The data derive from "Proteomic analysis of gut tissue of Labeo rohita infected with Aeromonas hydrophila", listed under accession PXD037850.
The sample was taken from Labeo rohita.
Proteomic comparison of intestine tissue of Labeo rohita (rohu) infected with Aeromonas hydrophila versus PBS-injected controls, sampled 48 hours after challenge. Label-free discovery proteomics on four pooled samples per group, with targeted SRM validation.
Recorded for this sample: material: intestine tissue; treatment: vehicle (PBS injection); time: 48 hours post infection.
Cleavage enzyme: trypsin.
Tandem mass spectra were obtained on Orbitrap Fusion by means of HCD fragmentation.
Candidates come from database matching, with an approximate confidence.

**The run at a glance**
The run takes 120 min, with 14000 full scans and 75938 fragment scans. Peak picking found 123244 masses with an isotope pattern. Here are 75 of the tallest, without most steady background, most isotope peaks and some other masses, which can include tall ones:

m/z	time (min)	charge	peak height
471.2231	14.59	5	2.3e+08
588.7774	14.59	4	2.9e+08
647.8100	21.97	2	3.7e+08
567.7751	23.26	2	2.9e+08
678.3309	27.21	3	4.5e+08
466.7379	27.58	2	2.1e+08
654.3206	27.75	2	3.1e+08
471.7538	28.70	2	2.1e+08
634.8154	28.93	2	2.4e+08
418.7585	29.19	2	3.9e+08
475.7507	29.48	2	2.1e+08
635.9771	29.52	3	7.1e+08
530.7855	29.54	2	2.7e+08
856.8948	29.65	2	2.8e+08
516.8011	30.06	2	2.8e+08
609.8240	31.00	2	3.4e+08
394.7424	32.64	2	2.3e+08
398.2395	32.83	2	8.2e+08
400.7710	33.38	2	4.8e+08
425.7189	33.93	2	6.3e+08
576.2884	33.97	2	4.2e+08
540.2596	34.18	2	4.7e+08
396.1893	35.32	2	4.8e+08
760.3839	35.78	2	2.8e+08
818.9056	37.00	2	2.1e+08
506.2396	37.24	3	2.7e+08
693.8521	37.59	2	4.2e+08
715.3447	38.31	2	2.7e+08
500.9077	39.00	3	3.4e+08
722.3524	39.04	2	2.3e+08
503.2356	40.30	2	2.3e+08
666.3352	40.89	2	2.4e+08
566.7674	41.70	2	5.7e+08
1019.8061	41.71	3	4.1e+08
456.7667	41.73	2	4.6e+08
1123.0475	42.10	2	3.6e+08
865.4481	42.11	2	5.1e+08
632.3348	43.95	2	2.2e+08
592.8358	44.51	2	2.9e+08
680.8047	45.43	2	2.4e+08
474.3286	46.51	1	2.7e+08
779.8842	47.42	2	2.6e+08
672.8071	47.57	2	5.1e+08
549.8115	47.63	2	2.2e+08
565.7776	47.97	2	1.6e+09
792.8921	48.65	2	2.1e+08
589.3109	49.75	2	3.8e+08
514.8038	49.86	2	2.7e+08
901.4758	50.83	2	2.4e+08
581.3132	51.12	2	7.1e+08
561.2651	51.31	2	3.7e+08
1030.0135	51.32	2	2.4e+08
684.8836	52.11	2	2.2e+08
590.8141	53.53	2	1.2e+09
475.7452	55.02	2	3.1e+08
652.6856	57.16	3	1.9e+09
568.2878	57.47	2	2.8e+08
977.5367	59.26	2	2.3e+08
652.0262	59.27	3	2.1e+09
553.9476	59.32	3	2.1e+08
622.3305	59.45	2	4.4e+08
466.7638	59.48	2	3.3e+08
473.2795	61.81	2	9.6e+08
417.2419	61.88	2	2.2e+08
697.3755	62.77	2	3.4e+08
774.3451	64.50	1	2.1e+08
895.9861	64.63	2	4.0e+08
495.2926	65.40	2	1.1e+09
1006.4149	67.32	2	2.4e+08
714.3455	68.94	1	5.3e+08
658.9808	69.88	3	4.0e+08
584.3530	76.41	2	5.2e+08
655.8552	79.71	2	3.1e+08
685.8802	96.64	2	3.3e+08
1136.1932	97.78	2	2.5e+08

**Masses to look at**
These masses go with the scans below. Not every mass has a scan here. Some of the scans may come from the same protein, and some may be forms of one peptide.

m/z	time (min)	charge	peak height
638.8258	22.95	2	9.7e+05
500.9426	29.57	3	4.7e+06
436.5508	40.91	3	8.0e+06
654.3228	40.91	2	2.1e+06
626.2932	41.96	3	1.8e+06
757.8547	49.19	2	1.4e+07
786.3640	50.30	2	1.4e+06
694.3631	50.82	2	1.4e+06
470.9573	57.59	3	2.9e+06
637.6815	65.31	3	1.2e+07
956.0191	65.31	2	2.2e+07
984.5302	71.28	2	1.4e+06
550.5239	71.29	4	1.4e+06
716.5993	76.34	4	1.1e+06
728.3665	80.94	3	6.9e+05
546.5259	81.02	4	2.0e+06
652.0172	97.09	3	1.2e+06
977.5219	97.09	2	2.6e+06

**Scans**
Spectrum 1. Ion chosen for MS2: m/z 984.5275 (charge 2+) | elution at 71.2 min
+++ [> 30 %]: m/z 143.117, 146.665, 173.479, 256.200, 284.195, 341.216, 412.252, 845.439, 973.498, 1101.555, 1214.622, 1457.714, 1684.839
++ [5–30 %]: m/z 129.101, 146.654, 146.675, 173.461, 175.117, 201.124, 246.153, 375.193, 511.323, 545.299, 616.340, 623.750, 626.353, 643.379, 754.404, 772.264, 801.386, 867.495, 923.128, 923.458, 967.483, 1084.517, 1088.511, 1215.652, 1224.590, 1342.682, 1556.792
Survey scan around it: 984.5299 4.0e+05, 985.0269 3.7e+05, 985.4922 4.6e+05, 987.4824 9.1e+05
Annotation:
143.117: a1
175.117: y1
246.153: y2
256.200: a2
284.195: b2
341.216: b3
375.193: y3
412.252: b4
511.323: b5
545.299: y5
616.340: y6
626.353: b6
754.404: b7
845.439: y8
867.495: b8
973.498: y9
1084.517: y10-NH3
1101.555: y10
1214.622: y11
1342.682: y12
1457.714: y13
1556.792: y14
1684.839: y16
Candidates: {"[Carbamidomethyl]-IIGAVDQIQQTQAGLEAR": "medium"}

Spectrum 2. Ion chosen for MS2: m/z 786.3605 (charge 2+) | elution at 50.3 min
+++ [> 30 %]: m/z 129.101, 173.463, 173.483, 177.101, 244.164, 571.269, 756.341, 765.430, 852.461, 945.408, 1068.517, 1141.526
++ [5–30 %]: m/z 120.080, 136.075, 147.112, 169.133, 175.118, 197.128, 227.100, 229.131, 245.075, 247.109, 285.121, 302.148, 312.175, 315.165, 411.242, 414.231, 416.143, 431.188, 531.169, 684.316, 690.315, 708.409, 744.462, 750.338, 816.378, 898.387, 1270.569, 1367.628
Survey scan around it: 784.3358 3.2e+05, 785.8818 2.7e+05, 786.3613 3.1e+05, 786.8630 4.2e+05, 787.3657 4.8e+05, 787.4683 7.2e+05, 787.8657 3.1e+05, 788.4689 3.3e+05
Annotation:
120.080: Imm-F
129.101: y1-H2O
147.112: y1
169.133: internal-PV-CO
177.101: a1
197.128: internal-PV
227.100: internal-PE
244.164: y2
302.148: b2
431.188: b3
571.269: y11 2+
684.316: y13 2+
945.408: y9
1141.526: y11
1270.569: y12
1367.628: y13
Candidates: {"[Carbamidomethyl]-FPEPVEGEAEGEPK": "medium"}

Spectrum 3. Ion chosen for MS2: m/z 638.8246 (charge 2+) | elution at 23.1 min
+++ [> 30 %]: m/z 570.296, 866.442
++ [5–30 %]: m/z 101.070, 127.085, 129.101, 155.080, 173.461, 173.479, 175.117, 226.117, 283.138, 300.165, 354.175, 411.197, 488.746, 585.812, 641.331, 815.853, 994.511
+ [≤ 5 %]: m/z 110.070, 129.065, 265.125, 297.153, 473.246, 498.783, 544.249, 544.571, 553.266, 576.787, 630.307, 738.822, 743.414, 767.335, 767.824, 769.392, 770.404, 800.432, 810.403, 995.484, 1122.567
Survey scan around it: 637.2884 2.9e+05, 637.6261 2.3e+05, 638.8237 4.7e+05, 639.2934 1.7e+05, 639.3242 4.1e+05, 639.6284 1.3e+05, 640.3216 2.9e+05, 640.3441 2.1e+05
Annotation:
101.070: Imm-Q
127.085: a2
155.080: b2
175.117: y1
226.117: internal-PQ
265.125: b3-H2O
283.138: b3
297.153: internal-PQA
354.175: internal-PQQ
411.197: b4
473.246: y4
488.746: y9-H2O 2+
553.266: y5-NH3
570.296: y5
630.307: precursor-NH3 2+
641.331: y6
769.392: y7
866.442: y8
994.511: y9
1122.567: y10
Candidates: {"GPQQPQAPPSNR": "high"}

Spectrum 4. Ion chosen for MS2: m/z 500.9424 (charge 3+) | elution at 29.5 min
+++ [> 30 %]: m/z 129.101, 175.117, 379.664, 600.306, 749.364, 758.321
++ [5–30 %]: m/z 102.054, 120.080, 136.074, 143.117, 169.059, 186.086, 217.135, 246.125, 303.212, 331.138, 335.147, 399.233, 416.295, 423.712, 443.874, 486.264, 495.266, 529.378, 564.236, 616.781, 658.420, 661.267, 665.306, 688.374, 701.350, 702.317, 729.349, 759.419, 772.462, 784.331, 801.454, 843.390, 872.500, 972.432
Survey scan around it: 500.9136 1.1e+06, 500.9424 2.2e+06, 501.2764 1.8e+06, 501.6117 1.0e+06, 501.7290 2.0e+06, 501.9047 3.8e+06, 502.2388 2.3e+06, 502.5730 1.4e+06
Annotation:
102.054: Imm-E
175.117: y1
303.212: y2
399.233: b3
416.295: y3
486.264: b4
495.266: precursor-NH3 3+
529.378: y4
600.306: b5
658.420: y5
701.350: a6
729.349: b6
772.462: y6
843.390: b7
972.432: b8
Candidates: {"RLESNENELLKR": "high"}

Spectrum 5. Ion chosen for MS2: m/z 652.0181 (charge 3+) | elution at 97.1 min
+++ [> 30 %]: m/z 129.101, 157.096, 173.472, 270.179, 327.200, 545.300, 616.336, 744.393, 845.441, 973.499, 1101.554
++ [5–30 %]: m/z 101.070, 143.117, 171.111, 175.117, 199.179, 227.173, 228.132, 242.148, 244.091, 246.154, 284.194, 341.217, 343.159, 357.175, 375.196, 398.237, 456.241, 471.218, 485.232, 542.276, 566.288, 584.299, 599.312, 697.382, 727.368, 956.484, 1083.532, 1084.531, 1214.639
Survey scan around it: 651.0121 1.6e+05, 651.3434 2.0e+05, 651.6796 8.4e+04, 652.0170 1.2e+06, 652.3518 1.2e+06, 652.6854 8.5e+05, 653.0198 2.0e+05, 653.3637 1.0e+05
Annotation:
101.070: Imm-Q
129.101: a1
143.117: internal-IG-CO
157.096: b1
171.111: internal-IG
175.117: y1
228.132: internal-GAV
242.148: internal-QI
244.091: internal-DQ
246.154: y2
270.179: b2
327.200: b3
341.217: internal-IGAV
343.159: internal-VDQ
357.175: internal-DQI
375.196: y3
398.237: b4
456.241: internal-VDQI
485.232: internal-DQIQ
542.276: y10-H2O 2+
545.300: y5
599.312: y6-NH3
616.336: y6
727.368: y7-NH3
744.393: y7
845.441: y8
973.499: y9
1084.531: y10-NH3
1101.554: y10
1214.639: y11
Candidates: {"[Carbamyl]-IIGAVDQIQQTQAGLEAR": "fairly high"}

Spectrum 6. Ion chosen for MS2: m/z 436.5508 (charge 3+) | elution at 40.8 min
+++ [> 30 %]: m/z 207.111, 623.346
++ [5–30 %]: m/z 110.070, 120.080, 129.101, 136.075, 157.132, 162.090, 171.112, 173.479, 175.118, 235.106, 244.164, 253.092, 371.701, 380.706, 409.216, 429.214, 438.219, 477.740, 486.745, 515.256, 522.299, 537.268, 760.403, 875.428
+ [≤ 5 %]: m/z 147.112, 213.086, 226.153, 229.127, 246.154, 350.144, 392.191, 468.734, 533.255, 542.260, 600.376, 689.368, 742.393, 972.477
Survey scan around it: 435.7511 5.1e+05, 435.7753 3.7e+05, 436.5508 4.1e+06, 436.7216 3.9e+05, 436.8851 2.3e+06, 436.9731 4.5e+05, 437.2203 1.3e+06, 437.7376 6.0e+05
Annotation:
110.070: Imm-H
120.080: Imm-F
136.075: Imm-Y
175.118: y1
207.111: a2
213.086: internal-PD
229.127: y2-NH3
235.106: b2
246.154: y2
253.092: internal-DH
350.144: internal-PDH
371.701: y6-H2O 2+
380.706: y6 2+
392.191: y3-NH3
409.216: y3
429.214: y7-H2O 2+
438.219: y7 2+
477.740: y8-H2O 2+
486.745: y8 2+
515.256: internal-HTIY
522.299: y4
537.268: y9 2+
623.346: y5
742.393: y6-H2O
760.403: y6
875.428: y7
972.477: y8
Candidates: {"SFTPDHTIYAR": "high"}

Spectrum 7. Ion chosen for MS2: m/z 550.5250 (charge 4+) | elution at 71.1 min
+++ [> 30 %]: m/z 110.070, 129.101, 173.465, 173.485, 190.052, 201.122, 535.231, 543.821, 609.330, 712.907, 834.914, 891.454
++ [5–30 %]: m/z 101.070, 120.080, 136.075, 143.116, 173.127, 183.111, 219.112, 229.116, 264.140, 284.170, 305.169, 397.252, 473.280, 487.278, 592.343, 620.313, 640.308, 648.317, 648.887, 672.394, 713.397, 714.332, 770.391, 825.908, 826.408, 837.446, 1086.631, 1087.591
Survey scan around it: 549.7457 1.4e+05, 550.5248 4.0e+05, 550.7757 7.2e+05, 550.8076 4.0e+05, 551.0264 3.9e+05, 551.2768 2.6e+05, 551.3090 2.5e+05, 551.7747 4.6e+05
Annotation:
110.070: Imm-H
129.101: y1-H2O
190.052: b1
284.170: y2
305.169: y5 2+
397.252: y3
609.330: y5
770.391: y13 2+
825.908: y14-H2O 2+
826.408: y14-NH3 2+
834.914: y14 2+
837.446: y7
891.454: y15 2+
Candidates: {"[Acetyl]-M[Oxidation]EVIEDSHLHLEVPDLHK": "high"}

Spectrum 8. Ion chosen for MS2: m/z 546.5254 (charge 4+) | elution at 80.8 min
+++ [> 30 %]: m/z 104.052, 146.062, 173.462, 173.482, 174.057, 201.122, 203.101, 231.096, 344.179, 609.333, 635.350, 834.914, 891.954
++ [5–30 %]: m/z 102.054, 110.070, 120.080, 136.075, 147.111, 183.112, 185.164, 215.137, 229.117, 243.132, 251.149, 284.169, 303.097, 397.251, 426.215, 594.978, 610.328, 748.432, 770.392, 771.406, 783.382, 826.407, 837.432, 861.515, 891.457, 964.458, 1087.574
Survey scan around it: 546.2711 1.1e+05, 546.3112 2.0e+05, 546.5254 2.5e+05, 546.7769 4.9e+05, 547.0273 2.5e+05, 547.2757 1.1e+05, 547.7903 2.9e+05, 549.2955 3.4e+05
Relative to scan 7, this peptide measures about 16.00 Da lighter. The peaks in common include that scan's y2, y3, y5, y7, y13 2+, y14 2+ and y15 2+. Shifted by that mass: that scan's b1 to 174.057.
Annotation:
102.054: Imm-E
104.052: Imm-M
110.070: Imm-H
146.062: a1
147.111: y1
174.057: b1
284.169: y2
303.097: b2
397.251: y3
609.333: y5
770.392: y13 2+
826.407: y14-NH3 2+
834.914: y14 2+
837.432: y7
891.457: y15 2+
891.954: y15 2+ iso1
1087.574: y9
Candidates: {"[Acetyl]-MEVIEDSHLHLEVPDLHK": "high"}

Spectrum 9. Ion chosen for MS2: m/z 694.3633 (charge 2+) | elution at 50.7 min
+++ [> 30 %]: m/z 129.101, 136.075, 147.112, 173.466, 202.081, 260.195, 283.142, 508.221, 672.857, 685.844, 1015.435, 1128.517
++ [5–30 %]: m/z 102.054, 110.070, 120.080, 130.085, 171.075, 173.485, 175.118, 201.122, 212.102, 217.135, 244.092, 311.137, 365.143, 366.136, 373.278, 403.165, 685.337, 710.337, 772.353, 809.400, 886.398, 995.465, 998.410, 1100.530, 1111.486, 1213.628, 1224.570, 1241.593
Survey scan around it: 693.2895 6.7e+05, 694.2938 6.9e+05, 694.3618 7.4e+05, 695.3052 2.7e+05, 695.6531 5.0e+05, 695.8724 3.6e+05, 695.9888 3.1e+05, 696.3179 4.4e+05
Annotation:
102.054: Imm-E
129.101: y1-H2O
130.085: y1-NH3
147.112: y1
202.081: internal-SN
244.092: internal-NE
260.195: y2
373.278: y3
508.221: b8 2+
685.844: precursor-NH3 2+
772.353: b6
886.398: b7
998.410: b8-NH3
1015.435: b8
1100.530: a9
1111.486: b9-NH3
1128.517: b9
1224.570: b10-NH3
1241.593: b10
Candidates: {"[Carbamyl]-RLESNENELLK": "low"}

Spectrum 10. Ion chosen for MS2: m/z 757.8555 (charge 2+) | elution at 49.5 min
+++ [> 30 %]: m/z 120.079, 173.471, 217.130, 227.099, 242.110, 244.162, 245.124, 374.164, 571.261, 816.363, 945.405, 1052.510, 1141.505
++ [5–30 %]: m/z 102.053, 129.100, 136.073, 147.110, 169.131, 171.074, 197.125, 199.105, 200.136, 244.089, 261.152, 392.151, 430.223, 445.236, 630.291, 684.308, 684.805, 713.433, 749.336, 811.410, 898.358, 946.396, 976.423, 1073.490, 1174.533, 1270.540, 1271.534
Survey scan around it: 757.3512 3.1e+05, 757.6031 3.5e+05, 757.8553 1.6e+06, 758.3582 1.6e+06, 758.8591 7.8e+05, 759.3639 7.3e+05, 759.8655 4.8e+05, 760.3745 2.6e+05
Annotation:
102.053: Imm-E
120.079: Imm-F
129.100: y1-H2O
147.110: y1
217.130: a2
244.162: y2
245.124: b2
374.164: b3
430.223: y4
571.261: y11 2+
684.308: y13 2+
684.805: y13 2+ iso1
816.363: y8
945.405: y9
Candidates: {"FPEPVEGEAEGEPK": "high"}

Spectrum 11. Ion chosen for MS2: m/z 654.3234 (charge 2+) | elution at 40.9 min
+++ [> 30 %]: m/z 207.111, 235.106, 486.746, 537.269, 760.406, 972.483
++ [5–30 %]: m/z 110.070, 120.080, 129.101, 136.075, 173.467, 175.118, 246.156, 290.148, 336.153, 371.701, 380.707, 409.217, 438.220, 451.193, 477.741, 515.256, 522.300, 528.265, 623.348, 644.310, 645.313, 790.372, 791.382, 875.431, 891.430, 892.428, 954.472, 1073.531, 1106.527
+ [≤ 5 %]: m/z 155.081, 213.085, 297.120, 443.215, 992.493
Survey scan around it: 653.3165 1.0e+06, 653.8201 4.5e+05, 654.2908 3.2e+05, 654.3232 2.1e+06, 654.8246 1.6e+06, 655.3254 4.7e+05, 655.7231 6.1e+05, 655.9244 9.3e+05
Same neutral mass as scan 6, in a different charge state and at about the same time. Shared peaks include scan 6's y5, y6, y6 2+, y7, y7 2+, y8, y8 2+ and y9 2+.
Annotation:
110.070: Imm-H
120.080: Imm-F
136.075: Imm-Y
175.118: y1
207.111: a2
213.085: internal-PD
235.106: b2
246.156: y2
336.153: b3
371.701: y6-H2O 2+
380.707: y6 2+
409.217: y3
438.220: y7 2+
451.193: internal-TPDH
477.741: y8-H2O 2+
486.746: y8 2+
515.256: internal-HTIY
522.300: y4
528.265: y9-H2O 2+
537.269: y9 2+
623.348: y5
645.313: precursor-H2O 2+
760.406: y6
875.431: y7
954.472: y8-H2O
972.483: y8
1073.531: y9
Candidates: {"SFTPDHTIYAR": "high"}

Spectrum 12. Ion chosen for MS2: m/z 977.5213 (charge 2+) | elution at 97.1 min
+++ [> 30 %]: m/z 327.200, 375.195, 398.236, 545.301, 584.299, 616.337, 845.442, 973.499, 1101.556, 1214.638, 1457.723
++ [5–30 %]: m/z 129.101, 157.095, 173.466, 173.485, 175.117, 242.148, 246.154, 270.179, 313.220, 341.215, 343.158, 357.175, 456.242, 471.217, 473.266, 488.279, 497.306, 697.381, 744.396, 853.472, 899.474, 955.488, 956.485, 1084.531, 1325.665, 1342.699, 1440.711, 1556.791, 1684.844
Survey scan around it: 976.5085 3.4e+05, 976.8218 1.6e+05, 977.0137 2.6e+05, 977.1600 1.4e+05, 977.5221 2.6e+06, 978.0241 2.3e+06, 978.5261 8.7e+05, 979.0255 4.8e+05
Same neutral mass as scan 5, in a different charge state and at about the same time. Shared peaks include that scan's y3, y5, y6, y7, y8, y9, y10 and y11.
Annotation:
129.101: a1
157.095: b1
175.117: y1
242.148: internal-QI
246.154: y2
270.179: b2
327.200: b3
341.215: internal-IGAV
343.158: internal-VDQ
357.175: internal-DQI
375.195: y3
398.236: b4
456.242: internal-VDQI
488.279: y4
497.306: b5
545.301: y5
616.337: y6
744.396: y7
845.442: y8
853.472: b8
899.474: y17 2+
955.488: y9-H2O
956.485: y9-H2O iso1
973.499: y9
1084.531: y10-NH3
1101.556: y10
1214.638: y11
1325.665: y12-NH3
1342.699: y12
1457.723: y13
1556.791: y14
1684.844: y16
Candidates: {"[Carbamyl]-IIGAVDQIQQTQAGLEAR": "fairly high"}

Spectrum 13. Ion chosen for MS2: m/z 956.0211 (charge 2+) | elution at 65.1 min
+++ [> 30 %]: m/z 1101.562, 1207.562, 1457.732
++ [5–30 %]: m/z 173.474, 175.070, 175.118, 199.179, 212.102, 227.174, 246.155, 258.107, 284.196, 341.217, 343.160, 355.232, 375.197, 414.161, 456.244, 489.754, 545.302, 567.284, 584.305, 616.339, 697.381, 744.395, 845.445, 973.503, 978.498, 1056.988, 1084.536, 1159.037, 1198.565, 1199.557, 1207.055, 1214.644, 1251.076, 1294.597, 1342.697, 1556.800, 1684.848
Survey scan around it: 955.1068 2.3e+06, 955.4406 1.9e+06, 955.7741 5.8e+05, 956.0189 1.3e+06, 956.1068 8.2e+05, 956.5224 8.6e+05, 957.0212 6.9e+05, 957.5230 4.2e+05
Relative to scan 12, the neutral mass is about 43.00 Da lighter. Recurring here: that scan's y8, y9, y10, y11, y12, y13, y14 and y16. Moved by the same mass: scan 12's b2 to 227.174, b3 to 284.196, b4 to 355.232.
Annotation:
175.118: y1
199.179: a2
227.174: b2
246.155: y2
284.196: b3
341.217: internal-IGAV
343.160: internal-VDQ
355.232: b4
375.197: y3
456.244: internal-VDQI
545.302: y5
616.339: y6
697.381: b7
744.395: y7
845.445: y8
973.503: y9
1084.536: y10-NH3
1101.562: y10
1214.644: y11
1342.697: y12
1457.732: y13
1556.800: y14
1684.848: y16
Candidates: {"IIGAVDQIQQTQAGLEAR": "high"}

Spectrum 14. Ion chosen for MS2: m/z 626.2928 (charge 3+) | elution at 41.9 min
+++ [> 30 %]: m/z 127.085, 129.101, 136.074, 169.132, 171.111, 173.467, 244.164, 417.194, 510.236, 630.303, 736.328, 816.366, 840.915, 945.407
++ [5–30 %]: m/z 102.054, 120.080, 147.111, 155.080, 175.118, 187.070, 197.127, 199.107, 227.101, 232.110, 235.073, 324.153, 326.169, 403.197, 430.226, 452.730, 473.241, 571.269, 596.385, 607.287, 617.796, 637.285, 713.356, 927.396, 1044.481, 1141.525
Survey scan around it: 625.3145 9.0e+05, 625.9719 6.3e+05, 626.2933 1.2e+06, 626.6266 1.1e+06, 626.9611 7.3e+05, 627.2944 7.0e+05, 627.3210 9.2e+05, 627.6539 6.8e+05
Compared with scan 10, the neutral mass is about 362.16 Da heavier. Recurring here: that scan's y1, y2, y4, y8, y9 and y11 2+. Moved by the same mass: scan 10's b2 to 607.287 (b5 here), b3 to 736.328 (b6 here).
Annotation:
102.054: Imm-E
120.080: Imm-F
129.101: y1-H2O
147.111: y1
169.132: internal-PV-CO
187.070: internal-EG
197.127: internal-PV
199.107: internal-PE-CO
227.101: internal-PE
235.073: b2
244.164: y2
324.153: internal-PEP
326.169: internal-EPV
417.194: b7 2+
430.226: y4
510.236: b4
571.269: y11 2+
607.287: b5
630.303: y6
736.328: b6
816.366: y8
927.396: y9-H2O
945.407: y9
1044.481: y10
1141.525: y11
Candidates: {"SM[Oxidation]KFPEPVEGEAEGEPK": "high"}

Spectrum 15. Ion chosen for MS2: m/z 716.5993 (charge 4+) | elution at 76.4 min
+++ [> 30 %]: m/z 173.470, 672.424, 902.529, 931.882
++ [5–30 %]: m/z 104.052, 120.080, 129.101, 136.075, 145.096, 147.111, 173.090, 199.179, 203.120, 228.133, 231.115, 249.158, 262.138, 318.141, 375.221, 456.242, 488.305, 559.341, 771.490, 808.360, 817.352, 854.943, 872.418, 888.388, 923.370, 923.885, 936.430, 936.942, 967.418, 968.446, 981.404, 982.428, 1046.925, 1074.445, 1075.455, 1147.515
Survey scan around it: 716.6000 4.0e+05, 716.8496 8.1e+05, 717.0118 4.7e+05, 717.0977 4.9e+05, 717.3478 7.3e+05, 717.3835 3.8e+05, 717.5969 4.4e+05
Annotation:
104.052: Imm-M
129.101: y1-H2O
145.096: a2
147.111: y1
173.090: b2
203.120: internal-VM-CO
231.115: internal-VM
262.138: y2
375.221: y3
488.305: y4
559.341: y5
672.424: y6
771.490: y7
817.352: b7
888.388: b8
902.529: y8
923.370: b18-NH3 2+
931.882: b18 2+
981.404: b19 2+
1046.925: b20 2+
1074.445: b10
1075.455: b10 iso1
Candidates: {"TAEEKEEAGEGDKGEMNGVMVLALLDK": "high"}

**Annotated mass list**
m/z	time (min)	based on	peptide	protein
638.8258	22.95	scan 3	GPQQPQAPPSNR	Protein transport protein SEC23 (A0A498MIT6)
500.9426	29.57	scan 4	RLESNENELLKR	Polymerase I and transcript release factor-like protein (A0A498N817)
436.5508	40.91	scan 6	SFTPDHTIYAR	Polymerase I and transcript release factor-like protein (A0A498N817)
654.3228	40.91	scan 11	SFTPDHTIYAR	Polymerase I and transcript release factor-like protein (A0A498N817)
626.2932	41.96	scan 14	SM[Oxidation]KFPEPVEGEAEGEPK	Polymerase I and transcript release factor-like protein (A0A498N817)
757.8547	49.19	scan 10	FPEPVEGEAEGEPK	Polymerase I and transcript release factor-like protein (A0A498N817)
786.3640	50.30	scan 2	[Carbamidomethyl]-FPEPVEGEAEGEPK (uncertain)	Polymerase I and transcript release factor-like protein (A0A498N817), if the peptide is right
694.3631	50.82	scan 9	[Carbamyl]-RLESNENELLK (only a guess)	Polymerase I and transcript release factor-like protein (A0A498N817), if the peptide is right
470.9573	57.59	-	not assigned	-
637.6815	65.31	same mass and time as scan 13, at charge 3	IIGAVDQIQQTQAGLEAR	Polymerase I and transcript release factor-like protein (A0A498N817)
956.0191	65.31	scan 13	IIGAVDQIQQTQAGLEAR	Polymerase I and transcript release factor-like protein (A0A498N817)
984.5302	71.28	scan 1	[Carbamidomethyl]-IIGAVDQIQQTQAGLEAR (uncertain)	Polymerase I and transcript release factor-like protein (A0A498N817), if the peptide is right
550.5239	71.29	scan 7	[Acetyl]-M[Oxidation]EVIEDSHLHLEVPDLHK	Polymerase I and transcript release factor-like protein (A0A498N817)
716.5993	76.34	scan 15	TAEEKEEAGEGDKGEMNGVMVLALLDK	Polymerase I and transcript release factor-like protein (A0A498N817)
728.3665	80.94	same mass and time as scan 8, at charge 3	[Acetyl]-MEVIEDSHLHLEVPDLHK	Polymerase I and transcript release factor-like protein (A0A498N817)
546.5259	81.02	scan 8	[Acetyl]-MEVIEDSHLHLEVPDLHK	Polymerase I and transcript release factor-like protein (A0A498N817)
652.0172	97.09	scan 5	[Carbamyl]-IIGAVDQIQQTQAGLEAR	Polymerase I and transcript release factor-like protein (A0A498N817)
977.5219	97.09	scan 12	[Carbamyl]-IIGAVDQIQQTQAGLEAR	Polymerase I and transcript release factor-like protein (A0A498N817)

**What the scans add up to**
- Scans 4, 5, 6, 7, 8, 10, 11, 12, 13, 14 and 15: 7 peptides of Polymerase I and transcript release factor-like protein (ROHU_036229, A0A498N817). These scans cover residues 1-18, 47-91, 150-161, 184-200 and 351-361 of its 455 residues. Scans 1, 2 and 9 may belong here too.